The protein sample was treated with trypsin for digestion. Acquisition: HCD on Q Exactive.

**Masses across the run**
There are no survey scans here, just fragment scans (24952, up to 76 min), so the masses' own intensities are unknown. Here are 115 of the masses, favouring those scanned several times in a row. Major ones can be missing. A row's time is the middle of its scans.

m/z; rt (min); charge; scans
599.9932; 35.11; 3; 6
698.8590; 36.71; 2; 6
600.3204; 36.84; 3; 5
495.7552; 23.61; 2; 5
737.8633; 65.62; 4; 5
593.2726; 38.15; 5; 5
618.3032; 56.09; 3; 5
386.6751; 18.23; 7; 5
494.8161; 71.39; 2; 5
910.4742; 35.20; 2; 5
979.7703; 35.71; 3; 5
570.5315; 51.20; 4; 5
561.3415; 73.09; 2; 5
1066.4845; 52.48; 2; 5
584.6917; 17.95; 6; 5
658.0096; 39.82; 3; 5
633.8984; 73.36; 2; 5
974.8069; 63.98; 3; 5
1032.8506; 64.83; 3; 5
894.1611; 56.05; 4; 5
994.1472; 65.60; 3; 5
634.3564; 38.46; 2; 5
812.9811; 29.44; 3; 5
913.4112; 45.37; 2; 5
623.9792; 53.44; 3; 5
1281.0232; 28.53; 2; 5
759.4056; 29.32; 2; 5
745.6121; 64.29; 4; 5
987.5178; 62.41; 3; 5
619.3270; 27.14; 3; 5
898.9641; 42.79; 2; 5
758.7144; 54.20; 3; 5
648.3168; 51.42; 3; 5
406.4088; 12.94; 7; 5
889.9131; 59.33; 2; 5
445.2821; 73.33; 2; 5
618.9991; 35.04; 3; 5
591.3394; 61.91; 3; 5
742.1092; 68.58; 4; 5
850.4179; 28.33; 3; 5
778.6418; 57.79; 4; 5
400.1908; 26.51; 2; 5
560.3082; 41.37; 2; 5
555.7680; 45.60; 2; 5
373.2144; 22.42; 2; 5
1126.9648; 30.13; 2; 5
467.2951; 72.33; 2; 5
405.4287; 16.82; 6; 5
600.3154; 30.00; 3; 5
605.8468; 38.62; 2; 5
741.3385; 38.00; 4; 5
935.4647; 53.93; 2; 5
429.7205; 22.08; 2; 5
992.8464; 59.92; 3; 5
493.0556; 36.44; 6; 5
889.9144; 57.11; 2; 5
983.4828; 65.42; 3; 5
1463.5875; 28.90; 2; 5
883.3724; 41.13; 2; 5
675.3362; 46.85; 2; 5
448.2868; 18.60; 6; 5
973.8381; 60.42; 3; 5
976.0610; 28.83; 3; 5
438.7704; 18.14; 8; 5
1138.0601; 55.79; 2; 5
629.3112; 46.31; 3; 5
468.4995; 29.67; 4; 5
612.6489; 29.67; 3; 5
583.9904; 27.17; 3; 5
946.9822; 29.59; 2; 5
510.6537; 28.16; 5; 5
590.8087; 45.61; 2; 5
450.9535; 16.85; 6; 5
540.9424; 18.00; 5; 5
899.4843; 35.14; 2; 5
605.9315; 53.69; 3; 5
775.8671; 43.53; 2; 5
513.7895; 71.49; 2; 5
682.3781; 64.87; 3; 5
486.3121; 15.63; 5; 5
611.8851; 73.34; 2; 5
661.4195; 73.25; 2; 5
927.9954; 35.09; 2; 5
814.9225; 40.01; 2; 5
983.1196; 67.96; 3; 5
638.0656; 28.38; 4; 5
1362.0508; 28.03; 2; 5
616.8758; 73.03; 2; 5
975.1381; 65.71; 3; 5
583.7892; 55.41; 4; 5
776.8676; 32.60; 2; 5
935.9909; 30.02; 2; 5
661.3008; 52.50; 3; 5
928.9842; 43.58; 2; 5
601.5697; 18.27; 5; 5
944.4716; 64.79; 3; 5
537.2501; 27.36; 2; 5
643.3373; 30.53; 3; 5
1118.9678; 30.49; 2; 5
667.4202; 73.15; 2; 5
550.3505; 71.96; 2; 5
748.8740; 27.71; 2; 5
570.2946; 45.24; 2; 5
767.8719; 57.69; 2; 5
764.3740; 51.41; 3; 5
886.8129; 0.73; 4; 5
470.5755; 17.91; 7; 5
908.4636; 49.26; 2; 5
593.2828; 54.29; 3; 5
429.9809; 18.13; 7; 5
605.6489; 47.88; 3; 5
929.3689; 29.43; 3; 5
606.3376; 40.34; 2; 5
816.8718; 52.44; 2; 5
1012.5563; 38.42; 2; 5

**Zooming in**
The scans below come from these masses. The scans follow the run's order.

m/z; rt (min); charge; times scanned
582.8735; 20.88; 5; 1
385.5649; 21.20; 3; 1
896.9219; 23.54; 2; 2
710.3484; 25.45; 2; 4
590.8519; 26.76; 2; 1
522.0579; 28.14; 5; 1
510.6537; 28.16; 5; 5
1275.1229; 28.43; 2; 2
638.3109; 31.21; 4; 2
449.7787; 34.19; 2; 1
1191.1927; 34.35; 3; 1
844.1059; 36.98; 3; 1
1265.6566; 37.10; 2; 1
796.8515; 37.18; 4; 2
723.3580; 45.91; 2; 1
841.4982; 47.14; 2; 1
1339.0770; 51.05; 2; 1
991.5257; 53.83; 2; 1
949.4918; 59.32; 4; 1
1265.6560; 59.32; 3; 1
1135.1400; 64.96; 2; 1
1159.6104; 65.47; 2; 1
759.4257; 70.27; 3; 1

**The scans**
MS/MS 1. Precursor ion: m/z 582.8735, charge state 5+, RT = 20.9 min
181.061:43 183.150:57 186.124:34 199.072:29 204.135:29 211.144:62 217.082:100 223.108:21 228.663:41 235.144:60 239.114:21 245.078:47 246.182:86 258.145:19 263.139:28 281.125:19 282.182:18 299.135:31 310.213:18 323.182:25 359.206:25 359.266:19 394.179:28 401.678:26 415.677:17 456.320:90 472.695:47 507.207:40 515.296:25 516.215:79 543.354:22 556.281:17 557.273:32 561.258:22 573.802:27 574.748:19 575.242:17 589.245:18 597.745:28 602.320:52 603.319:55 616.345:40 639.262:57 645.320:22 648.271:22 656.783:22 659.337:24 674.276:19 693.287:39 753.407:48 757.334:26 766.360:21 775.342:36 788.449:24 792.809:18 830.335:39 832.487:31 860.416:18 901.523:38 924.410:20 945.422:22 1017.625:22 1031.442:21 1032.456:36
Possible sequences:
- DEYERHNSYTC[Carbamidomethyl]EATHK[Carbamidomethyl]TSTSPIVK: 50%
- DEYERHNSYTC[Carbamidomethyl]EATH[Carbamidomethyl]KTSTSPIVK: 20%
- another sequence or form: 30%
Ions assigned (best match): 217.082 = a_2 | 228.663 = y_4++ | 245.078 = b_2 | 246.182 = y_2 | 310.213 = internal PIV | 359.266 = y_3 | 415.677 = b_6++ | 456.320 = y_4 | 472.695 = b_7++ | 507.207 = b_8-H2O++ | 516.215 = b_8++ | 543.354 = y_5 | 597.745 = b_9++ | 639.262 = b_10-H2O++ | 648.271 = b_10++ | 693.287 = b_5 | 792.809 = b_12++ | 832.487 = y_8

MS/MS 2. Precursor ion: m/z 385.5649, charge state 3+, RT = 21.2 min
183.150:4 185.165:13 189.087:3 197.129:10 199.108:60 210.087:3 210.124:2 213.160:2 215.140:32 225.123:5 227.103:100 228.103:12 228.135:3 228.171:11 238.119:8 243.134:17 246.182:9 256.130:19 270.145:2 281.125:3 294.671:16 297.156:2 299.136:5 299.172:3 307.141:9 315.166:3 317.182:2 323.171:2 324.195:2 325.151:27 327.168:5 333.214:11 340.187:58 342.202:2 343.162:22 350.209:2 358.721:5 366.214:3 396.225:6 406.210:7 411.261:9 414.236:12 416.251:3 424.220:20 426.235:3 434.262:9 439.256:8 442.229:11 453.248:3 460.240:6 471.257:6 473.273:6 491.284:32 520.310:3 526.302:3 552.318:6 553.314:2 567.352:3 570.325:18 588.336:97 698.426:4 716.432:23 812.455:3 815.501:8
Possible sequences:
- PELVKPGTSVK: 99%
Ions assigned: 185.165 = internal LV-CO | 189.087 = internal TS | 199.108 = a_2 | 213.160 = internal LV | 215.140 = internal EL-CO | 225.123 = internal EL-H2O | 227.103 = b_2 | 228.171 = y_2-H2O | 238.119 = internal PGT-H2O | 243.134 = internal EL | 246.182 = y_2 | 256.130 = internal PGT | 294.671 = y_6++ | 324.195 = b_6-NH3++ | 333.214 = y_3 | 340.187 = b_3 | 342.202 = internal ELV | 343.162 = internal PGTS | 350.209 = y_7-NH3++ | 358.721 = y_7++ | 411.261 = a_4 | 416.251 = y_4-H2O | 434.262 = y_4 | 439.256 = b_4 | 442.229 = internal PGTSV | 473.273 = y_5-H2O | 491.284 = y_5 | 520.310 = y_10-H2O++ | 567.352 = b_5 | 570.325 = y_6-H2O | 588.336 = y_6 | 698.426 = y_7-H2O | 716.432 = y_7 | 815.501 = y_8

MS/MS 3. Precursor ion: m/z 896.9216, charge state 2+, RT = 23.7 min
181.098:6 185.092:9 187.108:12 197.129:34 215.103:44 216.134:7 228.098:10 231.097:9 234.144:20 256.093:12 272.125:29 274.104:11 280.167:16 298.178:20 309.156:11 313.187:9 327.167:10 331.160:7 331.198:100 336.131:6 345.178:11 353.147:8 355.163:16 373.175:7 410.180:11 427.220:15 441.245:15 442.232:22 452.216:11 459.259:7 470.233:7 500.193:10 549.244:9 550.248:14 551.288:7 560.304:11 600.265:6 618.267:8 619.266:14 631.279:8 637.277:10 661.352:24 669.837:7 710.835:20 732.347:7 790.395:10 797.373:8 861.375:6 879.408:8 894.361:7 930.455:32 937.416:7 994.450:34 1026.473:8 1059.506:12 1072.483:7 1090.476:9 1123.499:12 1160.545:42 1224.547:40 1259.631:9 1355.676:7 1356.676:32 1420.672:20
Possible sequences:
- VDGTPVTQ[Deamidated]GM[Oxidation]ETTQPSK: 99%
Ions assigned: 185.092 = internal PS | 187.108 = a_2 | 197.129 = internal PV | 215.103 = b_2 | 216.134 = y_2-H2O | 231.097 = internal TQ[Deamidated] | 234.144 = y_2 | 256.093 = internal DGT-H2O | 272.125 = b_3 | 274.104 = internal DGT | 280.167 = internal TPV-H2O | 298.178 = internal TPV | 309.156 = internal TQP-H2O | 313.187 = y_3-H2O | 327.167 = internal TQP | 331.160 = internal TTQ | 331.198 = y_3 | 345.178 = a_4 | 355.163 = b_4-H2O | 373.175 = b_4 | 427.220 = internal PVTQ[Deamidated] | 441.245 = y_4-H2O | 442.232 = y_4-NH3 | 452.216 = b_5-H2O | 459.259 = y_4 | 470.233 = b_5 | 551.288 = b_6-H2O | 560.304 = y_5 | 631.279 = internal PVTQ[Deamidated]GM[Oxidation] | 661.352 = y_6 | 710.835 = y_13++ | 790.395 = y_7 | 930.455 = y_9-CH4SO | 937.416 = y_8 | 994.450 = y_9 | 1123.499 = y_10 | 1160.545 = y_11-CH4SO | 1224.547 = y_11 | 1420.672 = y_13

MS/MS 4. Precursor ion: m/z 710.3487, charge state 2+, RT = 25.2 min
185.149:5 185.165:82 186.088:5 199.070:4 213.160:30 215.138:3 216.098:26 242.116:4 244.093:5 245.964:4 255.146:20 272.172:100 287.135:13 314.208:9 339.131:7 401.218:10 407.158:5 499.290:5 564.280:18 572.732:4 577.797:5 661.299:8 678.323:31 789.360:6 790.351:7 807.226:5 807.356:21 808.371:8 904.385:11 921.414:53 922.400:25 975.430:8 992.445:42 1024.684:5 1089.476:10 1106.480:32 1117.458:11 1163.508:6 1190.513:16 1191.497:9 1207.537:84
Possible sequences:
- VITNANENYEPR: 99%
Ions assigned: 185.165 = a_2 | 186.088 = internal NA | 213.160 = b_2 | 215.138 = internal IT | 216.098 = internal TN | 244.093 = internal NE | 255.146 = y_2-NH3 | 272.172 = y_2 | 287.135 = internal TNA | 314.208 = b_3 | 401.218 = y_3 | 407.158 = internal ENY | 499.290 = b_5 | 564.280 = y_4 | 661.299 = y_5-NH3 | 678.323 = y_5 | 789.360 = y_6-H2O | 807.356 = y_6 | 904.385 = y_7-NH3 | 921.414 = y_7 | 975.430 = y_8-NH3 | 992.445 = y_8 | 1106.480 = y_9 | 1190.513 = y_10-NH3 | 1207.537 = y_10

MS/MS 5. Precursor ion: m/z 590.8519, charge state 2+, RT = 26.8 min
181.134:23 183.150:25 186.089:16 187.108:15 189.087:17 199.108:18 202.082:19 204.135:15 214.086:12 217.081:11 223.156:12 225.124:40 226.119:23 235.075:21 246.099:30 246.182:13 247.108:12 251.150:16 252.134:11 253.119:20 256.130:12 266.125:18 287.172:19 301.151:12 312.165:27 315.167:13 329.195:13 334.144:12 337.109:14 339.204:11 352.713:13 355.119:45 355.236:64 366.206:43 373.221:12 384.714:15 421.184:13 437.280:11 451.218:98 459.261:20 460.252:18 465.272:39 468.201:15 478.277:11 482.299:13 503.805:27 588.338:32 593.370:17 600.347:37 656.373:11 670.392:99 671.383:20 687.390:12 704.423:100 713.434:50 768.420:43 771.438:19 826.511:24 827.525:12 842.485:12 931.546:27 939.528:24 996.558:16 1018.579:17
Possible sequences:
- [Delta:H(2)C(2)]-PELVKPGTSVK: 40%
- another sequence or form: 60%
Ions assigned: 225.124 = a_2 | 246.182 = y_2 | 253.119 = b_2 | 366.206 = b_3 | 437.280 = a_4 | 459.261 = b_9-H2O++ | 465.272 = b_4 | 588.338 = y_6 | 593.370 = b_5

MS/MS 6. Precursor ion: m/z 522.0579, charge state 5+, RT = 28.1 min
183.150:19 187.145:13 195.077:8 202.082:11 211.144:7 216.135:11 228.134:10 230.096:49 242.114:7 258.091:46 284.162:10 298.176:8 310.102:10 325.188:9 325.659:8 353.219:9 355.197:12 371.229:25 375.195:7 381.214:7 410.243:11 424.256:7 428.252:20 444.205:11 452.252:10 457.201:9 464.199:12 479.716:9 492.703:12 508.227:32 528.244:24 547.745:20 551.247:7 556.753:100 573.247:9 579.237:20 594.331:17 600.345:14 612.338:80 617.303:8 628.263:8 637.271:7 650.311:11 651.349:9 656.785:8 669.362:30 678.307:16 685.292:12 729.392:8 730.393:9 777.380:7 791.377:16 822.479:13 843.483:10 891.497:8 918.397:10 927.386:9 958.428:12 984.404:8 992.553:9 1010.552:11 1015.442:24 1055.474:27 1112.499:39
Possible sequences:
- KLEPSGPISTINPC[Carbamidomethyl]PPC[Carbamidomethyl]K[Carbamidomethyl]EC[Carbamidomethyl]HK: 75%
- another sequence or form: 25%
Ions assigned: 183.150 = internal PI-CO | 211.144 = internal PI | 228.134 = internal IN | 230.096 = internal PC[Carbamidomethyl]-CO | 242.114 = internal PSG | 258.091 = internal PC[Carbamidomethyl] | 298.176 = internal PIS | 325.188 = internal INP | 353.219 = b_3-H2O | 355.197 = b_7++ | 371.229 = b_3 | 444.205 = y_3 | 452.252 = internal PSGPI | 457.201 = y_10+++ | 508.227 = y_7++ | 547.745 = y_8-H2O++ | 556.753 = y_8++ | 573.247 = y_4 | 594.331 = b_6-H2O | 612.338 = b_6 | 628.263 = y_9-NH3++ | 685.292 = y_10++ | 822.479 = b_8 | 891.497 = b_9-H2O | 918.397 = y_6 | 992.553 = b_10-H2O | 1010.552 = b_10 | 1015.442 = y_7 | 1112.499 = y_8

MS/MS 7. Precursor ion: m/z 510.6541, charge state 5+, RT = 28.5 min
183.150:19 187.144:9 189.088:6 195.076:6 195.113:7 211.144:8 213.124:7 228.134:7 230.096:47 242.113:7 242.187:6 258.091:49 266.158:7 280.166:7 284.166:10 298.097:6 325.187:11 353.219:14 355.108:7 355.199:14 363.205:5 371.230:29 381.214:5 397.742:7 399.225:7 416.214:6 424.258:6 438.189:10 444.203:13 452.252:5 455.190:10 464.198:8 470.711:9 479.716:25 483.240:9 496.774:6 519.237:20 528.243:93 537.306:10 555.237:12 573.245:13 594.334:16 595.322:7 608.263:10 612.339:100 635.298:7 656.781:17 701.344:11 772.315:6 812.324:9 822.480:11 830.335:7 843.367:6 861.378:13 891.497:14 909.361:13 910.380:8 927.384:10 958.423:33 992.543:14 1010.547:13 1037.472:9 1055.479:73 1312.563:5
Possible sequences:
- KLEPSGPISTINPC[Carbamidomethyl]PPC[Carbamidomethyl]KEC[Carbamidomethyl]HK: 99%
Ions assigned: 183.150 = internal PI-CO | 189.088 = internal ST | 195.113 = internal PP | 211.144 = internal PI | 228.134 = internal IN | 230.096 = internal PC[Carbamidomethyl]-CO | 242.113 = internal PSG | 242.187 = b_2 | 258.091 = internal PC[Carbamidomethyl] | 298.097 = internal C[Carbamidomethyl]H | 325.187 = internal INP | 353.219 = b_3-H2O | 355.199 = b_7++ | 371.230 = b_3 | 399.225 = internal PIST | 416.214 = internal STIN | 438.189 = y_10+++ | 444.203 = y_3 | 452.252 = internal PSGPI | 470.711 = y_7-H2O++ | 479.716 = y_7++ | 483.240 = internal PPC[Carbamidomethyl]K | 496.774 = b_10-H2O++ | 519.237 = y_8-H2O++ | 528.243 = y_8++ | 537.306 = b_5-H2O | 555.237 = y_4-H2O | 573.245 = y_4 | 594.334 = b_6-H2O | 608.263 = y_9++ | 612.339 = b_6 | 656.781 = y_10++ | 701.344 = y_5 | 772.315 = internal PPC[Carbamidomethyl]KEC[Carbamidomethyl] | 812.324 = internal PC[Carbamidomethyl]KEC[Carbamidomethyl]H | 822.480 = b_8 | 843.367 = y_6-H2O | 861.378 = y_6 | 891.497 = b_9-H2O | 958.423 = y_7 | 992.543 = b_10-H2O | 1010.547 = b_10 | 1037.472 = y_8-H2O | 1055.479 = y_8 | 1312.563 = y_10

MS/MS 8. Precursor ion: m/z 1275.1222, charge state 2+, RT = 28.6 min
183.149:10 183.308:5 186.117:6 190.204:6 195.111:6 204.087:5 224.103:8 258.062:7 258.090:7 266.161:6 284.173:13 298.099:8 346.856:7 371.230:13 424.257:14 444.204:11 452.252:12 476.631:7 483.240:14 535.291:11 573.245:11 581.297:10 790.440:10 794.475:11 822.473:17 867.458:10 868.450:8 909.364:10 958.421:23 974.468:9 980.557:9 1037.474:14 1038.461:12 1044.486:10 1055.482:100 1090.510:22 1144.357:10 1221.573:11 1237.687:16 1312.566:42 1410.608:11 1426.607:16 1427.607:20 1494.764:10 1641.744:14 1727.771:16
The same neutral mass as scan 7, in a different charge state and at about the same time. The peaks in common include scan 7's b_3, b_8, y_3, y_4, y_7, y_8 and y_10.
Possible sequences:
- KLEPSGPISTINPC[Carbamidomethyl]PPC[Carbamidomethyl]KEC[Carbamidomethyl]HK: 90%
Ions assigned: 195.111 = internal PP | 258.090 = internal PC[Carbamidomethyl] | 266.161 = y_2-H2O | 284.173 = y_2 | 298.099 = internal C[Carbamidomethyl]H | 371.230 = b_3 | 444.204 = y_3 | 452.252 = internal PSGPI | 483.240 = internal PPC[Carbamidomethyl]K | 573.245 = y_4 | 794.475 = a_8 | 822.473 = b_8 | 958.421 = y_7 | 1037.474 = y_8-H2O | 1038.461 = y_8-NH3 | 1055.482 = y_8 | 1237.687 = b_12 | 1312.566 = y_10 | 1426.607 = y_11 | 1427.607 = y_11 13C | 1494.764 = b_14 | 1727.771 = y_14

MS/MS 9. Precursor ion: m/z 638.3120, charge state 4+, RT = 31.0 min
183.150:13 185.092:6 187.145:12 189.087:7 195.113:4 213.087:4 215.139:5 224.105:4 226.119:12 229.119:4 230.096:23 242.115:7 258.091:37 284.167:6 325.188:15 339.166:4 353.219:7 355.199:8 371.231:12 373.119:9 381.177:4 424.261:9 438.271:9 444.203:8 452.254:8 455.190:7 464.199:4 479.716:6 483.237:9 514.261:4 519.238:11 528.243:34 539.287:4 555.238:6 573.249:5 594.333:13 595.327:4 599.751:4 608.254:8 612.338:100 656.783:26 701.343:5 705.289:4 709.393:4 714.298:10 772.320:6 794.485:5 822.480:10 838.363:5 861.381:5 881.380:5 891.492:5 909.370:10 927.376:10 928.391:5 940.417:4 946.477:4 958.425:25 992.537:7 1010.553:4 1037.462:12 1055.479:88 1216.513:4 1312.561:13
Against scan 7, this peptide measures about 0.98 Da heavier. Shared peaks include that scan's y_6, y_7, y_7++, y_8, y_8++, y_9++, y_10 and y_10++.
Possible sequences:
- KLEPSGPISTIN[Deamidated]PC[Carbamidomethyl]PPC[Carbamidomethyl]KEC[Carbamidomethyl]HK: 95%
Ions assigned: 185.092 = internal PS | 187.145 = internal TI-CO | 189.087 = internal ST | 195.113 = internal PP | 213.087 = internal N[Deamidated]P | 215.139 = internal TI | 224.105 = internal PSG-H2O | 229.119 = internal IN[Deamidated] | 230.096 = internal PC[Carbamidomethyl]-CO | 242.115 = internal PSG | 258.091 = internal PC[Carbamidomethyl] | 284.167 = y_2 | 339.166 = internal PSGP | 353.219 = b_3-H2O | 355.199 = b_7++ | 371.231 = b_3 | 373.119 = internal N[Deamidated]PC[Carbamidomethyl] | 444.203 = y_3 | 452.254 = internal PSGPI | 479.716 = y_7++ | 483.237 = internal PPC[Carbamidomethyl]K | 519.238 = y_8-H2O++ | 528.243 = y_8++ | 539.287 = internal PSGPIS | 555.238 = y_4-H2O | 573.249 = y_4 | 594.333 = b_6-H2O | 599.751 = y_9-NH3++ | 608.254 = y_9++ | 612.338 = b_6 | 656.783 = y_10++ | 701.343 = y_5 | 705.289 = y_11-H2O++ | 709.393 = b_7 | 714.298 = y_11++ | 822.480 = b_8 | 861.381 = y_6 | 891.492 = b_9-H2O | 940.417 = y_7-H2O | 958.425 = y_7 | 992.537 = b_10-H2O | 1010.553 = b_10 | 1037.462 = y_8-H2O | 1055.479 = y_8 | 1312.561 = y_10

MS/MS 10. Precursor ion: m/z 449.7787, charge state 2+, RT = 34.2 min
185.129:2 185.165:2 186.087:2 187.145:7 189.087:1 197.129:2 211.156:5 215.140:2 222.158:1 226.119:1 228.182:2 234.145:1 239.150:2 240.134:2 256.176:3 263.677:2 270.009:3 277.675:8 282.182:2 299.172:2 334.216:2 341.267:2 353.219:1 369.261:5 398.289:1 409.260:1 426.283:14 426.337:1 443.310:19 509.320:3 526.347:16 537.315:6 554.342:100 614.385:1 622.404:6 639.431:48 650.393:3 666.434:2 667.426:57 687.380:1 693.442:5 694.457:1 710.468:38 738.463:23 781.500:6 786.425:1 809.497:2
Possible sequences:
- RVLGQLAAA: 99%
Ions assigned: 185.129 = internal LA | 186.087 = internal GQ | 228.182 = a_2 | 239.150 = b_2-NH3 | 256.176 = b_2 | 277.675 = b_5++ | 299.172 = internal LGQ | 334.216 = b_6++ | 341.267 = a_3 | 369.261 = b_3 | 398.289 = a_4 | 409.260 = b_4-NH3 | 426.283 = b_4 | 526.347 = a_5 | 537.315 = b_5-NH3 | 554.342 = b_5 | 639.431 = a_6 | 650.393 = b_6-NH3 | 667.426 = b_6 | 710.468 = a_7 | 738.463 = b_7 | 781.500 = a_8 | 809.497 = b_8

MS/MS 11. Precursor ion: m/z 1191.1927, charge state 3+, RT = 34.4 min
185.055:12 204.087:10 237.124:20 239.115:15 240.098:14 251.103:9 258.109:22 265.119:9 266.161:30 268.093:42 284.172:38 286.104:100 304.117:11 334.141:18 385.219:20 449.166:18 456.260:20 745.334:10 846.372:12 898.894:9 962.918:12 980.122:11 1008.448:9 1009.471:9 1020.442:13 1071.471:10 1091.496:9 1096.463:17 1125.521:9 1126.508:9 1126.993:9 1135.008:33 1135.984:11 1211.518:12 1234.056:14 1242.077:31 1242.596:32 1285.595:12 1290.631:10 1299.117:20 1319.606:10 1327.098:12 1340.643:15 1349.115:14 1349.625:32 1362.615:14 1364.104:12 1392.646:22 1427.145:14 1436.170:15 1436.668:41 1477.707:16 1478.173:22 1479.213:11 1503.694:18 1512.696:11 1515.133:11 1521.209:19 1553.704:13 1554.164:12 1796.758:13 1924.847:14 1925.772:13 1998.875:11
Possible sequences:
- DSTYSM[Oxidation]SSTLTLTKDEYERHNSYTC[Carbamidomethyl]EATHK: 99%
Ions assigned: 185.055 = b_2-H2O | 237.124 = internal TY-CO | 239.115 = internal TH | 251.103 = internal YS | 265.119 = internal TY | 266.161 = y_2-H2O | 284.172 = y_2 | 286.104 = b_3-H2O | 304.117 = b_3 | 385.219 = y_3 | 449.166 = b_4-H2O | 456.260 = y_4 | 745.334 = y_6 | 846.372 = y_7 | 962.918 = y_15++ | 1020.442 = y_16++ | 1096.463 = y_9 | 1126.508 = y_18-NH3++ | 1135.008 = y_18++ | 1242.077 = y_20++ | 1340.643 = y_22-NH3++ | 1349.115 = y_22++ | 1349.625 = y_22++ 13C | 1392.646 = y_23++ | 1427.145 = y_24-H2O++ | 1436.170 = y_24++ | 1436.668 = y_24++ 13C | 1503.694 = y_12 | 1924.847 = y_15

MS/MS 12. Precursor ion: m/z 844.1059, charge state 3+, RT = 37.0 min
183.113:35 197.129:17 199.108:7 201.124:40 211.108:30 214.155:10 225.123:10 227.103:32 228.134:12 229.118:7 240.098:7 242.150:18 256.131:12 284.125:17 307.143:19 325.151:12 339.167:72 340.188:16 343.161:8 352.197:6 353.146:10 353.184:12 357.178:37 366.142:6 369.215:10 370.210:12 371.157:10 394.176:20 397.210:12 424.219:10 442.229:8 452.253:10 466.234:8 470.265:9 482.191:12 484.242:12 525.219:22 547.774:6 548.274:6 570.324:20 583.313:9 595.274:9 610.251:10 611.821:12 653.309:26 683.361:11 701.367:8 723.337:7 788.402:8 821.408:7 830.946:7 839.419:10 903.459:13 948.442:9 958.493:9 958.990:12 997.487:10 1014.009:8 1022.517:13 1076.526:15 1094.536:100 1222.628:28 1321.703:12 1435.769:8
Possible sequences:
- EVQLQQSGPELVKP[Oxidation]GASVK[Methyl]MSC[Carbamidomethyl]K: 20%
- EVQLQQSGPELVKPGASVK[Methyl]M[Oxidation]SC[Carbamidomethyl]K: 15%
- another sequence or form: 65%
Ions assigned (best match): 199.108 = internal PE-CO | 201.124 = a_2 | 211.108 = b_2-H2O | 214.155 = internal QL-CO | 227.103 = internal PE | 228.134 = internal VQ | 229.118 = b_2 | 242.150 = internal QL | 284.125 = internal GPE | 307.143 = y_2 | 339.167 = b_3-H2O | 340.188 = internal PEL | 357.178 = b_3 | 370.210 = internal QLQ | 371.157 = internal SGPE | 394.176 = y_3 | 397.210 = internal GPEL | 452.253 = b_4-H2O | 470.265 = b_4 | 525.219 = y_4 | 547.774 = y_10++ | 548.274 = y_10++ 13C | 570.324 = internal P[Oxidation]GASVK[Methyl] | 611.821 = y_11++ | 830.946 = y_15++ | 958.493 = y_18-NH3++ | 958.990 = y_18-NH3++ 13C | 1022.517 = y_19-NH3++ | 1076.526 = y_10-H2O | 1094.536 = y_10 | 1222.628 = y_11 | 1321.703 = y_12

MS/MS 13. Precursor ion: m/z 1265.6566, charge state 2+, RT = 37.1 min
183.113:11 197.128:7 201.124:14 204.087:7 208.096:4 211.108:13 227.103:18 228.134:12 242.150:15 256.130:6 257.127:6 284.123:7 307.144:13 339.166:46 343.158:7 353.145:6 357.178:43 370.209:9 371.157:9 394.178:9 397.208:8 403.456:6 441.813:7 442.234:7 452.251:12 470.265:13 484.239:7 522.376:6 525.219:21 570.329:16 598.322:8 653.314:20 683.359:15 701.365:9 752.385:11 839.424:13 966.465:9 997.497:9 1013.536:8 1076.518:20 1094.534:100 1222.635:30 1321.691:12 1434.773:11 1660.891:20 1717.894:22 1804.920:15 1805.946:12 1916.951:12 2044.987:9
Possible sequences:
- EVQLQQSGPELVKP[Oxidation]GASVK[Methyl]MSC[Carbamidomethyl]K: 75%
- EVQLQQSGPELVKPGASVK[Methyl]M[Oxidation]SC[Carbamidomethyl]K: 10%
Ions assigned (best match): 201.124 = a_2 | 211.108 = b_2-H2O | 227.103 = internal PE | 228.134 = internal VQ | 242.150 = internal QL | 257.127 = internal QQ | 284.123 = internal GPE | 307.144 = y_2 | 339.166 = b_3-H2O | 357.178 = b_3 | 370.209 = internal QLQ | 371.157 = internal SGPE | 394.178 = y_3 | 397.208 = internal GPEL | 452.251 = b_4-H2O | 470.265 = b_4 | 525.219 = y_4 | 570.329 = a_5 | 598.322 = b_5 | 1076.518 = y_10-H2O | 1094.534 = y_10 | 1222.635 = y_11 | 1321.691 = y_12 | 1434.773 = y_13 | 1660.891 = y_15 | 1717.894 = y_16 | 1804.920 = y_17

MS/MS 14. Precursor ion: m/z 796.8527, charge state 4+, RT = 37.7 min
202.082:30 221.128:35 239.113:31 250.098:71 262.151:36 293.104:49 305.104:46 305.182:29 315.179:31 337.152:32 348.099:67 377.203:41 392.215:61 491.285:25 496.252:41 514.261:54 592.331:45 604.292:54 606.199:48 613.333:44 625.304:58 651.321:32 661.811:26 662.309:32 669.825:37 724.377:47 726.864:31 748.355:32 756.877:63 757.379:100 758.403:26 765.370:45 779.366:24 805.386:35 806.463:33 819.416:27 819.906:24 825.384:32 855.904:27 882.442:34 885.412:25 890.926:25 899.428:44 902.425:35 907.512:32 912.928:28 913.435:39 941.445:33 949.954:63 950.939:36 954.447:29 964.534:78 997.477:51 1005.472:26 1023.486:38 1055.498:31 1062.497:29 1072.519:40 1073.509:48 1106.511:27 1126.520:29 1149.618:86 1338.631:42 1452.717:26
Possible sequences:
- QSPSHVRHGSGSGHSSSHGQ[Deamidated]HGSGSSYSYSR with an M+2 precursor: 20%
- Q[Deamidated]SPSHVRHGSGSGHSSSHGQHGSGSSYSYSR with an M+2 precursor: 15%
- QSPSHVRHGSGSGHSSSHGQHGSGSSYSYSR with an M+3 precursor: 5%
- another sequence or form: 60%
Ions assigned (best match): 262.151 = y_2 | 1055.498 = b_10-H2O | 1073.509 = b_10

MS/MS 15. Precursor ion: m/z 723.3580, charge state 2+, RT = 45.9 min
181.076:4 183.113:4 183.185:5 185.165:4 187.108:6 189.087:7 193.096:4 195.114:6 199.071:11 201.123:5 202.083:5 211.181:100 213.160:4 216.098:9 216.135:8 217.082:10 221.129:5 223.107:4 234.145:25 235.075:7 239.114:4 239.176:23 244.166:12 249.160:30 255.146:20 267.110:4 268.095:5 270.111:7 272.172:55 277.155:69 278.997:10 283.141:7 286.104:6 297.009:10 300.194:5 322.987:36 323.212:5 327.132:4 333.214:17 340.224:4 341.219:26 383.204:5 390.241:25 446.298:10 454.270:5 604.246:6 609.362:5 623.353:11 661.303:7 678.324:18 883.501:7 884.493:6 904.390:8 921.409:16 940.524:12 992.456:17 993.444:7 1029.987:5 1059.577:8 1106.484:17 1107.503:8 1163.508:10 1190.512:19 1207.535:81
Against scan 4, this peptide measures about 26.02 Da heavier. Recurring here: that scan's y_2, y_5, y_7, y_8, y_9 and y_10. Moved by the same mass: that scan's b_2 to 239.176, b_3 to 340.224.
Possible sequences:
- [Delta:H(2)C(2)]-VITNANENYEPR: 80%
- another sequence or form: 20%
Ions assigned: 211.181 = a_2 | 216.098 = internal TN | 239.176 = b_2 | 255.146 = y_2-NH3 | 272.172 = y_2 | 340.224 = b_3 | 383.204 = y_3-H2O | 454.270 = b_4 | 661.303 = y_5-NH3 | 678.324 = y_5 | 904.390 = y_7-NH3 | 921.409 = y_7 | 992.456 = y_8 | 1106.484 = y_9 | 1190.512 = y_10-NH3 | 1207.535 = y_10

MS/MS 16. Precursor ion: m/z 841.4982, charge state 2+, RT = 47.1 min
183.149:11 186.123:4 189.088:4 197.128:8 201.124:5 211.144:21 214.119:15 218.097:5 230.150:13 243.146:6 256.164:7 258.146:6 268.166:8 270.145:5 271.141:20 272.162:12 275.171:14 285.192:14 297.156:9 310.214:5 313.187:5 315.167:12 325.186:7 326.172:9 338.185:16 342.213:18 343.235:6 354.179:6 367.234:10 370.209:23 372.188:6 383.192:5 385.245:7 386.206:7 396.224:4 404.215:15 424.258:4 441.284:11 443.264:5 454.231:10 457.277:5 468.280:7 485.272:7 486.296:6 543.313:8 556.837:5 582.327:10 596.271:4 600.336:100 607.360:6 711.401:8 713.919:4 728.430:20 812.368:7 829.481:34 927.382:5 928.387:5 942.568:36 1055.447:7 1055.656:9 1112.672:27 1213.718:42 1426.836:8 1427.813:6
Possible sequences:
- GVVGGVTGIITKPVEGAK: 99%
Ions assigned: 197.128 = internal PV | 201.124 = y_2-NH3 | 214.119 = internal VGG | 230.150 = internal TK | 256.164 = b_3 | 258.146 = y_3-NH3 | 272.162 = internal TGI | 275.171 = y_3 | 285.192 = a_4 | 313.187 = b_4 | 315.167 = internal GGVT | 326.172 = internal PVE | 342.213 = a_5 | 343.235 = internal ITK | 370.209 = b_5 | 383.192 = internal PVEG | 385.245 = internal TGII | 386.206 = y_4-H2O | 404.215 = y_4 | 454.231 = internal PVEGA | 485.272 = y_5-H2O | 556.837 = y_11++ | 582.327 = y_6-H2O | 600.336 = y_6 | 607.360 = y_12++ | 711.401 = y_7-NH3 | 713.919 = y_15++ | 728.430 = y_7 | 829.481 = y_8 | 942.568 = y_9 | 1055.656 = y_10 | 1112.672 = y_11 | 1213.718 = y_12 | 1426.836 = y_15

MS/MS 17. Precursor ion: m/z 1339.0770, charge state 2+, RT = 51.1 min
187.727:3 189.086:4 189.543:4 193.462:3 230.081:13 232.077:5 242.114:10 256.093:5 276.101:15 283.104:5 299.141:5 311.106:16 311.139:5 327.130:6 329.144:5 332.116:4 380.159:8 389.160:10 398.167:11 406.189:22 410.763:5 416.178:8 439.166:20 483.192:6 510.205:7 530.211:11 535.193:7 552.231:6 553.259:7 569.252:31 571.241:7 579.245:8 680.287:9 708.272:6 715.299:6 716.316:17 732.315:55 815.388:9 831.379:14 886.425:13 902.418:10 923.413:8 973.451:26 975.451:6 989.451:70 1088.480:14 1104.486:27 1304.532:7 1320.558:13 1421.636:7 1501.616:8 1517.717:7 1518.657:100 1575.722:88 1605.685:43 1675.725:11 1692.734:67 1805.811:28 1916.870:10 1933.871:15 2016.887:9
Possible sequences:
- SSSTAYM[Oxidation]QLSSPTSEDSAVYYC[Carbamidomethyl]AR: 99%
Ions assigned: 189.086 = internal ST | 232.077 = internal C[Carbamidomethyl]A | 276.101 = internal M[Oxidation]Q | 311.106 = internal YM[Oxidation] | 389.160 = y_3-NH3 | 406.189 = y_3 | 416.178 = b_5-H2O | 439.166 = internal YM[Oxidation]Q | 483.192 = internal TAYM[Oxidation] | 510.205 = internal AYM[Oxidation]Q | 530.211 = internal PTSED | 552.231 = y_4-NH3 | 569.252 = y_4 | 579.245 = b_6-H2O | 680.287 = b_7-CH4SO | 715.299 = y_5-NH3 | 732.315 = y_5 | 831.379 = y_6 | 902.418 = y_7 | 989.451 = y_8 | 1104.486 = y_9 | 1320.558 = y_11 | 1501.616 = y_13-NH3 | 1518.657 = y_13 | 1605.685 = y_14 | 1692.734 = y_15 | 1805.811 = y_16 | 1933.871 = y_17

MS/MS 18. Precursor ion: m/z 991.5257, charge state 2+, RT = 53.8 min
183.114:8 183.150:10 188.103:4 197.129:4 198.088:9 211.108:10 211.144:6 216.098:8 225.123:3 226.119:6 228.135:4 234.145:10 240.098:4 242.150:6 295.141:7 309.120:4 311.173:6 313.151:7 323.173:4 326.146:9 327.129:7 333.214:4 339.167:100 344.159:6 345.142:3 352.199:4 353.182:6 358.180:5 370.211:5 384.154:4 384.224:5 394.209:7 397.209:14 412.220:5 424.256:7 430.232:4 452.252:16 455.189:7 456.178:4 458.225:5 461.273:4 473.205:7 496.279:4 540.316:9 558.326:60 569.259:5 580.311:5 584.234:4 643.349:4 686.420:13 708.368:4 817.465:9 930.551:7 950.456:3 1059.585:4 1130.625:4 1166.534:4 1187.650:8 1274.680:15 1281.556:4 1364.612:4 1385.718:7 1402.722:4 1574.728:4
Possible sequences:
- PVQ[Deamidated]M[Oxidation]QQPGAELVKPGASVK with an M+1 precursor: 60%
- another sequence or form: 40%
Ions assigned: 197.129 = b_2 | 198.088 = internal GAS-H2O | 216.098 = internal GAS | 226.119 = internal PGA | 313.151 = internal PGAS | 333.214 = y_3 | 412.220 = internal PGASV | 456.178 = b_4-NH3 | 461.273 = y_5 | 473.205 = b_4 | 540.316 = y_6-H2O | 558.326 = y_6 | 584.234 = b_5-NH3 | 686.420 = y_7

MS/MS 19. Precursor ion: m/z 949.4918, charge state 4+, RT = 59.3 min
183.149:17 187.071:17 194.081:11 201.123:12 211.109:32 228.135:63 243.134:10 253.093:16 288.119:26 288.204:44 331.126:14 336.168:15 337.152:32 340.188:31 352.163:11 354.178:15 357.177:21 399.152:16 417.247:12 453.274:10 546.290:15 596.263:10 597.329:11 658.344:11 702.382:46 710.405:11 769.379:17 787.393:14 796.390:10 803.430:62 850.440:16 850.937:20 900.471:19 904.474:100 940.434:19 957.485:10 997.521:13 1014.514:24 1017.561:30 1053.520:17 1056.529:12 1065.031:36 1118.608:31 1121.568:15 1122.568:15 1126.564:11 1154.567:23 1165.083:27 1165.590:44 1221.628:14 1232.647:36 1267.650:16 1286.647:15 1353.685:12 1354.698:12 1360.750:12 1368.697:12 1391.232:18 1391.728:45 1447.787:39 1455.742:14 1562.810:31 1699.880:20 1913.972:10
Possible sequences:
- VQETGEIKEPLEISISQDVHDSKNTLTTGVEEIR: 99%
Ions assigned: 187.071 = internal GE | 201.123 = internal IS | 211.109 = b_2-NH3 | 228.135 = b_2 | 243.134 = internal EI | 253.093 = internal HD | 288.119 = internal ETG | 288.204 = y_2 | 331.126 = internal SQD | 340.188 = internal EPL | 352.163 = internal DVH | 357.177 = b_3 | 417.247 = y_3 | 453.274 = internal PLEI | 546.290 = y_4 | 702.382 = y_6 | 803.430 = y_7 | 850.440 = y_15++ | 850.937 = y_15++ 13C | 904.474 = y_8 | 957.485 = y_17++ | 1014.514 = b_9 | 1017.561 = y_9 | 1056.529 = y_19-NH3++ | 1065.031 = y_19++ | 1118.608 = y_10 | 1121.568 = y_20++ | 1165.083 = y_21++ | 1165.590 = b_21-H2O++ | 1221.628 = y_22++ | 1232.647 = y_11 | 1353.685 = b_12 | 1354.698 = b_12 13C | 1360.750 = y_12 | 1391.232 = y_25++ | 1391.728 = y_25++ 13C | 1447.787 = y_13 | 1455.742 = y_26++ | 1562.810 = y_14 | 1699.880 = y_15 | 1913.972 = y_17

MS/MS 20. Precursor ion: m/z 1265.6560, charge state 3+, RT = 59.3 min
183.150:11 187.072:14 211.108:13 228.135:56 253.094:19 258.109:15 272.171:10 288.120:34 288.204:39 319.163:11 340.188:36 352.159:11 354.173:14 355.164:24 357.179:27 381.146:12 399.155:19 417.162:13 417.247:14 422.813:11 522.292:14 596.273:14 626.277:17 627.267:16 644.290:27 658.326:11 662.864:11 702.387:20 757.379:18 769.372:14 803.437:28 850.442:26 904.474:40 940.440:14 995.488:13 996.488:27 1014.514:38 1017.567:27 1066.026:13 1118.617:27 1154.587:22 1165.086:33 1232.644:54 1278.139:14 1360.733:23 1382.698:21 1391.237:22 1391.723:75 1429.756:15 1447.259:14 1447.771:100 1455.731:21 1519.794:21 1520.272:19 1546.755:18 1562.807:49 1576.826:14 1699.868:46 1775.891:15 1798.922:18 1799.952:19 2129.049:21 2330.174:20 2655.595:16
Same neutral mass as scan 19, in a different charge state and at about the same time. Recurring here: scan 19's y_12, y_13, y_14, y_15, y_15++, y_21++, y_25++ and y_26++.
Possible sequences:
- VQETGEIKEPLEISISQDVHDSKNTLTTGVEEIR: 99%
Ions assigned: 187.072 = internal GE | 211.108 = b_2-NH3 | 228.135 = b_2 | 253.094 = internal HD | 258.109 = internal QE | 288.120 = internal ETG | 288.204 = y_2 | 340.188 = internal EPL | 357.179 = b_3 | 417.162 = internal ETGE | 417.247 = y_3 | 626.277 = b_6-H2O | 627.267 = b_6-NH3 | 644.290 = b_6 | 702.387 = y_6 | 757.379 = b_7 | 803.437 = y_7 | 850.442 = y_15++ | 904.474 = y_8 | 996.488 = b_9-H2O | 1014.514 = b_9 | 1017.567 = y_9 | 1118.617 = y_10 | 1165.086 = y_21++ | 1232.644 = y_11 | 1360.733 = y_12 | 1382.698 = y_25-NH3++ | 1391.237 = y_25++ | 1429.756 = y_13-H2O | 1447.771 = y_13 | 1455.731 = y_26++ | 1519.794 = y_27++ | 1562.807 = y_14 | 1699.868 = y_15 | 1775.891 = y_32-NH3++ | 1798.922 = y_16 | 2129.049 = y_19 | 2330.174 = b_21-H2O

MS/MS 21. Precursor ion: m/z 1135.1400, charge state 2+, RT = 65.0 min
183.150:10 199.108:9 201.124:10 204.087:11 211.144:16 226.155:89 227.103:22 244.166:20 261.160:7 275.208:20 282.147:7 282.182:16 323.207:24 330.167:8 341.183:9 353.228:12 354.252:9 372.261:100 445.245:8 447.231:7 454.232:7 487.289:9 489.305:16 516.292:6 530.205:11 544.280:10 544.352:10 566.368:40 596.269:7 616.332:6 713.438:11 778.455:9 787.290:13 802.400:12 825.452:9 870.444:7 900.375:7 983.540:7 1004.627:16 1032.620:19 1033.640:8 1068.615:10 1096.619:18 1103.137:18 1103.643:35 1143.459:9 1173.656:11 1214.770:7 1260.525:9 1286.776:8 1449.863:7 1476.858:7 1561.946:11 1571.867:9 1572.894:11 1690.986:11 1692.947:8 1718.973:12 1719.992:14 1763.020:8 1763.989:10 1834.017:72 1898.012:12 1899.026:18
Possible sequences:
- M[Oxidation]LRPLNELLPLAYIEDPKK: 90%
Ions assigned: 275.208 = y_2 | 353.228 = b_3-CH4SO | 354.252 = y_3-H2O | 372.261 = y_3 | 487.289 = y_4 | 616.332 = y_5 | 870.444 = b_7 | 983.540 = b_8 | 1032.620 = b_9-CH4SO | 1096.619 = b_9 | 1103.137 = precursor-CH4SO++ | 1103.643 = precursor-CH4SO++ 13C | 1173.656 = y_10 | 1476.858 = b_13-CH4SO | 1834.017 = b_16-CH4SO | 1898.012 = b_16 | 1899.026 = b_16 13C

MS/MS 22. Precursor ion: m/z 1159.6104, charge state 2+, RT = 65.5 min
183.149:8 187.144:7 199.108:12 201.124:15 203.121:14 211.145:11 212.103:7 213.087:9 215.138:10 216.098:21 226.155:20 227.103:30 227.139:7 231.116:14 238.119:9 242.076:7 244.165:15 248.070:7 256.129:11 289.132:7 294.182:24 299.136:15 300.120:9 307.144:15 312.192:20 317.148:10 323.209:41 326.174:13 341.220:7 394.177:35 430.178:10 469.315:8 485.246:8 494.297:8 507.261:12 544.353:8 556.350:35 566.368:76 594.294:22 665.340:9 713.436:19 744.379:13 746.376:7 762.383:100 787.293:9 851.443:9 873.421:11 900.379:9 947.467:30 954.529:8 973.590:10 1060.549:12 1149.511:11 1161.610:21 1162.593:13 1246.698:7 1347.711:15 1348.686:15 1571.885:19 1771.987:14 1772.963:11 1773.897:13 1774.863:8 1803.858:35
Possible sequences:
- VMTQSPLTLSVTIGQPASISC[Carbamidomethyl]K: 99%
Ions assigned: 203.121 = a_2 | 231.116 = b_2 | 238.119 = internal PAS-H2O | 256.129 = internal PAS | 289.132 = y_2-H2O | 294.182 = internal PLT-H2O | 299.136 = internal TQS-H2O | 307.144 = y_2 | 312.192 = internal PLT | 317.148 = internal TQS | 394.177 = y_3 | 507.261 = y_4 | 594.294 = y_5 | 665.340 = y_6 | 744.379 = y_7-H2O | 762.383 = y_7 | 873.421 = y_8-NH3 | 947.467 = y_9 | 1060.549 = y_10 | 1161.610 = y_11 | 1347.711 = y_13 | 1771.987 = y_17

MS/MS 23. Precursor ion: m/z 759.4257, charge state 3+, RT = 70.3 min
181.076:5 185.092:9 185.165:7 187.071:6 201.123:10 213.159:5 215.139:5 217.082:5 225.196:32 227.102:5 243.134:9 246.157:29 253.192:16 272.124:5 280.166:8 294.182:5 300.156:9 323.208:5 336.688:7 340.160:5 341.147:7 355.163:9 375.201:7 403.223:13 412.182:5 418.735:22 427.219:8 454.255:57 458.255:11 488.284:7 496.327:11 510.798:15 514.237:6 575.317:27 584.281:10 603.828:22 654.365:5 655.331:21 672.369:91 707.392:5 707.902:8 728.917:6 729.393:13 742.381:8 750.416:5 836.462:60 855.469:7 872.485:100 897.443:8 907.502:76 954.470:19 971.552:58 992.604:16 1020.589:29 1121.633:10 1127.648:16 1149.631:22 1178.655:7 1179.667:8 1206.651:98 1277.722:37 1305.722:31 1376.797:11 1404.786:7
Possible sequences:
- [Delta:H(2)C(2)]-LLSRPQDALEGVVLSPSLEAR: 80%
- another sequence or form: 20%
Ions assigned: 185.092 = internal SP | 185.165 = internal VL-CO | 187.071 = internal DA | 201.123 = internal LS | 213.159 = internal VL | 215.139 = internal LE-CO | 225.196 = a_2 | 243.134 = internal LE | 246.157 = y_2 | 253.192 = b_2 | 272.124 = internal SPS | 300.156 = internal DAL | 336.688 = y_6++ | 341.147 = internal PQD | 375.201 = y_3 | 412.182 = internal PQDA | 418.735 = b_7++ | 427.219 = internal PSLE | 454.255 = b_8++ | 488.284 = y_4 | 496.327 = b_4 | 510.798 = b_9++ | 575.317 = y_5 | 603.828 = b_11++ | 654.365 = y_6-H2O | 672.369 = y_6 | 742.381 = y_7-NH3 | 836.462 = b_7 | 872.485 = y_8 | 907.502 = b_8 | 971.552 = y_9 | 1020.589 = b_9 | 1121.633 = a_10 | 1127.648 = y_11 | 1149.631 = b_10 | 1178.655 = a_11 | 1179.667 = a_11 13C | 1206.651 = b_11 | 1277.722 = a_12 | 1305.722 = b_12 | 1376.797 = a_13 | 1404.786 = b_13

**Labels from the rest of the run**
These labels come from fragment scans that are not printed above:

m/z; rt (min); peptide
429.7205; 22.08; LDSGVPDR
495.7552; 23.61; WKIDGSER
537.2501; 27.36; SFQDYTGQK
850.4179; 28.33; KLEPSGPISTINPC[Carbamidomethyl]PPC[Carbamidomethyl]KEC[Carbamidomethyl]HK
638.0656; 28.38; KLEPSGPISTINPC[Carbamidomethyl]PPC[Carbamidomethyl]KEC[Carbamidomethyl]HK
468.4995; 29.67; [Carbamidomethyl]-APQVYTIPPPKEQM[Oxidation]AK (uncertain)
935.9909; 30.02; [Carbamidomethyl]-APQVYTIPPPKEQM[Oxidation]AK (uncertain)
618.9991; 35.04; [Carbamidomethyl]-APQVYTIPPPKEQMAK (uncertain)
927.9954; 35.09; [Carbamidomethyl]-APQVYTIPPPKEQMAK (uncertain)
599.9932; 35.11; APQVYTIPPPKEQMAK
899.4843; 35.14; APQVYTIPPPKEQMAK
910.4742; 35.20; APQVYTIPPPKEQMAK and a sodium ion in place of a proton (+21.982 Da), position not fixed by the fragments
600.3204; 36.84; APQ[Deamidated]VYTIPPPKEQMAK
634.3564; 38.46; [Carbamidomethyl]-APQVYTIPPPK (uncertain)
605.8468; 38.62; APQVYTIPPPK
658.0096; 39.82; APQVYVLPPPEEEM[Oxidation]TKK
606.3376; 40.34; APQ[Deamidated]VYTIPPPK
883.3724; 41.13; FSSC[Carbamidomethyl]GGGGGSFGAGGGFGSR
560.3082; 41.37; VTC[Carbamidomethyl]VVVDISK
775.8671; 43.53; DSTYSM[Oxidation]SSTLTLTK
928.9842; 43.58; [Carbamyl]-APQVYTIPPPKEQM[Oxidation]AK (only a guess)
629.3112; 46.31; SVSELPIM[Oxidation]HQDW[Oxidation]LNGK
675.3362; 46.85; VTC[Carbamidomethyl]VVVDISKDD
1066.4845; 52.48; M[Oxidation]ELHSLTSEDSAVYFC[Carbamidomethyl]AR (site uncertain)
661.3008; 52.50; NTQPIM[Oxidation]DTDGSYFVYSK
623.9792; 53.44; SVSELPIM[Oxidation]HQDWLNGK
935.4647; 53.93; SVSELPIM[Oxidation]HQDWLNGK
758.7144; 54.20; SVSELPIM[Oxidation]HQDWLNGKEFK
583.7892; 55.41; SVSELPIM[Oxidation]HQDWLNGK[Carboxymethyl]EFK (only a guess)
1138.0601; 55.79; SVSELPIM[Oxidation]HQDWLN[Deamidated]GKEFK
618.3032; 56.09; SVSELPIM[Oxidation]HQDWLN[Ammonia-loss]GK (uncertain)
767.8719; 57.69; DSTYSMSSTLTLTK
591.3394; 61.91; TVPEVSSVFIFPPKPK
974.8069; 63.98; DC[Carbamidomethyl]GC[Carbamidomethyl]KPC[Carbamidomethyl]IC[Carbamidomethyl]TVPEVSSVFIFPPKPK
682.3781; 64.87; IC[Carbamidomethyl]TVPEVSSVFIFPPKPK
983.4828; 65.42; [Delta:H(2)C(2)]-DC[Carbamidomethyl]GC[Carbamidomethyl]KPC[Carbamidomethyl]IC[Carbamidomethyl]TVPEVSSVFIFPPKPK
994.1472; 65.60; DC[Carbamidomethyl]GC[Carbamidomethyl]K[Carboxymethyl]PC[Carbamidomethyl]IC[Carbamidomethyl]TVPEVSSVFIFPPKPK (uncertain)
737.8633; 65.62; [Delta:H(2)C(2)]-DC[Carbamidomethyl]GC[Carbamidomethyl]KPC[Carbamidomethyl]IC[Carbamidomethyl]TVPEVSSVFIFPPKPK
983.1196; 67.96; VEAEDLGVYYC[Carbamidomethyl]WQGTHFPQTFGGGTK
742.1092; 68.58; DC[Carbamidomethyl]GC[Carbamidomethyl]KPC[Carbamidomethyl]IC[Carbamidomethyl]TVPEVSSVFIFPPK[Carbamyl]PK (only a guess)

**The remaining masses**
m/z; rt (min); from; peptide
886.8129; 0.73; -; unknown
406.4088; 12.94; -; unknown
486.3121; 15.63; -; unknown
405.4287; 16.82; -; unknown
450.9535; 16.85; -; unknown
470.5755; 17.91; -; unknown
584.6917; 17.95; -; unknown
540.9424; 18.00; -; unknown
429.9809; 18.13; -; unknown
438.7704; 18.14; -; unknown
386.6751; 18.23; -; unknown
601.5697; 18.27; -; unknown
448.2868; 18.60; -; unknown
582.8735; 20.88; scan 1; DEYERHNSYTC[Carbamidomethyl]EATHK[Carbamidomethyl]TSTSPIVK (uncertain)
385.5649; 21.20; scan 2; PELVKPGTSVK
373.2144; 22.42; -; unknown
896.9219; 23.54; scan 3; VDGTPVTQ[Deamidated]GM[Oxidation]ETTQPSK
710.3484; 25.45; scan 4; VITNANENYEPR
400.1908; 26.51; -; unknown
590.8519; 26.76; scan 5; [Delta:H(2)C(2)]-PELVKPGTSVK (only a guess)
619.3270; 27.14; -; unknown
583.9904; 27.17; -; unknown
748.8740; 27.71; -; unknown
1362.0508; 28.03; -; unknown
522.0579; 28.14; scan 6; KLEPSGPISTINPC[Carbamidomethyl]PPC[Carbamidomethyl]K[Carbamidomethyl]EC[Carbamidomethyl]HK (uncertain)
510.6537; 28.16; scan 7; KLEPSGPISTINPC[Carbamidomethyl]PPC[Carbamidomethyl]KEC[Carbamidomethyl]HK
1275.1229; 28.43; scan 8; KLEPSGPISTINPC[Carbamidomethyl]PPC[Carbamidomethyl]KEC[Carbamidomethyl]HK
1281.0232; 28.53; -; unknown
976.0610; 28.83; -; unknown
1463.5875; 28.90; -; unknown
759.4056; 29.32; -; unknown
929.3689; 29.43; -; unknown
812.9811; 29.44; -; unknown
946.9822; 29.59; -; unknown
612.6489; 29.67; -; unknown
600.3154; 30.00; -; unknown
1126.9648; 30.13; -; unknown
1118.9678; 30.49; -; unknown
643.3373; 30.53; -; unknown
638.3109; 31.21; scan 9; KLEPSGPISTIN[Deamidated]PC[Carbamidomethyl]PPC[Carbamidomethyl]KEC[Carbamidomethyl]HK
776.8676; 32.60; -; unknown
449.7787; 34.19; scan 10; RVLGQLAAA
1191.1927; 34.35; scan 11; DSTYSM[Oxidation]SSTLTLTKDEYERHNSYTC[Carbamidomethyl]EATHK
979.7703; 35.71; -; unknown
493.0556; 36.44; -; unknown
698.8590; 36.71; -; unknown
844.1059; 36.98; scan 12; EVQLQQSGPELVKP[Oxidation]GASVK[Methyl]MSC[Carbamidomethyl]K (only a guess)
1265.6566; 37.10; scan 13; EVQLQQSGPELVKP[Oxidation]GASVK[Methyl]MSC[Carbamidomethyl]K (site uncertain)
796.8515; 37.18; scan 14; QSPSHVRHGSGSGHSSSHGQ[Deamidated]HGSGSSYSYSR with an M+2 precursor (only a guess)
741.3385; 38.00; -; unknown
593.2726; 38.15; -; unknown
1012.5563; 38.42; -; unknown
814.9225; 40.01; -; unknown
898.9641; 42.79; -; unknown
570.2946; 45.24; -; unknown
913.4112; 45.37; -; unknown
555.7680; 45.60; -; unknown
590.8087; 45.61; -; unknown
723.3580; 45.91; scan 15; [Delta:H(2)C(2)]-VITNANENYEPR (uncertain)
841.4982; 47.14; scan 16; GVVGGVTGIITKPVEGAK
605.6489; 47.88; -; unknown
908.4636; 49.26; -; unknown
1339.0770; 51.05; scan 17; SSSTAYM[Oxidation]QLSSPTSEDSAVYYC[Carbamidomethyl]AR
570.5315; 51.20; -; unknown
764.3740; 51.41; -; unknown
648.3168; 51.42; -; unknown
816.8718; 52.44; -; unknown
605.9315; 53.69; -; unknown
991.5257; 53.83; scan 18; PVQ[Deamidated]M[Oxidation]QQPGAELVKPGASVK with an M+1 precursor (uncertain)
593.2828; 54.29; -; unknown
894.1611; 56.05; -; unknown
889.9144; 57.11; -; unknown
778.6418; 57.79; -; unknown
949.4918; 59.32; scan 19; VQETGEIKEPLEISISQDVHDSKNTLTTGVEEIR
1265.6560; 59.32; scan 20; VQETGEIKEPLEISISQDVHDSKNTLTTGVEEIR
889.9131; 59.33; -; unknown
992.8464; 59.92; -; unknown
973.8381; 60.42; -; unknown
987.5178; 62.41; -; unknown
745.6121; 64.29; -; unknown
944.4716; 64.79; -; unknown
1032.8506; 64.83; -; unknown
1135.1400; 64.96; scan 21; M[Oxidation]LRPLNELLPLAYIEDPKK
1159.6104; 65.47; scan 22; VMTQSPLTLSVTIGQPASISC[Carbamidomethyl]K
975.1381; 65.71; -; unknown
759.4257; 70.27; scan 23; [Delta:H(2)C(2)]-LLSRPQDALEGVVLSPSLEAR (uncertain)
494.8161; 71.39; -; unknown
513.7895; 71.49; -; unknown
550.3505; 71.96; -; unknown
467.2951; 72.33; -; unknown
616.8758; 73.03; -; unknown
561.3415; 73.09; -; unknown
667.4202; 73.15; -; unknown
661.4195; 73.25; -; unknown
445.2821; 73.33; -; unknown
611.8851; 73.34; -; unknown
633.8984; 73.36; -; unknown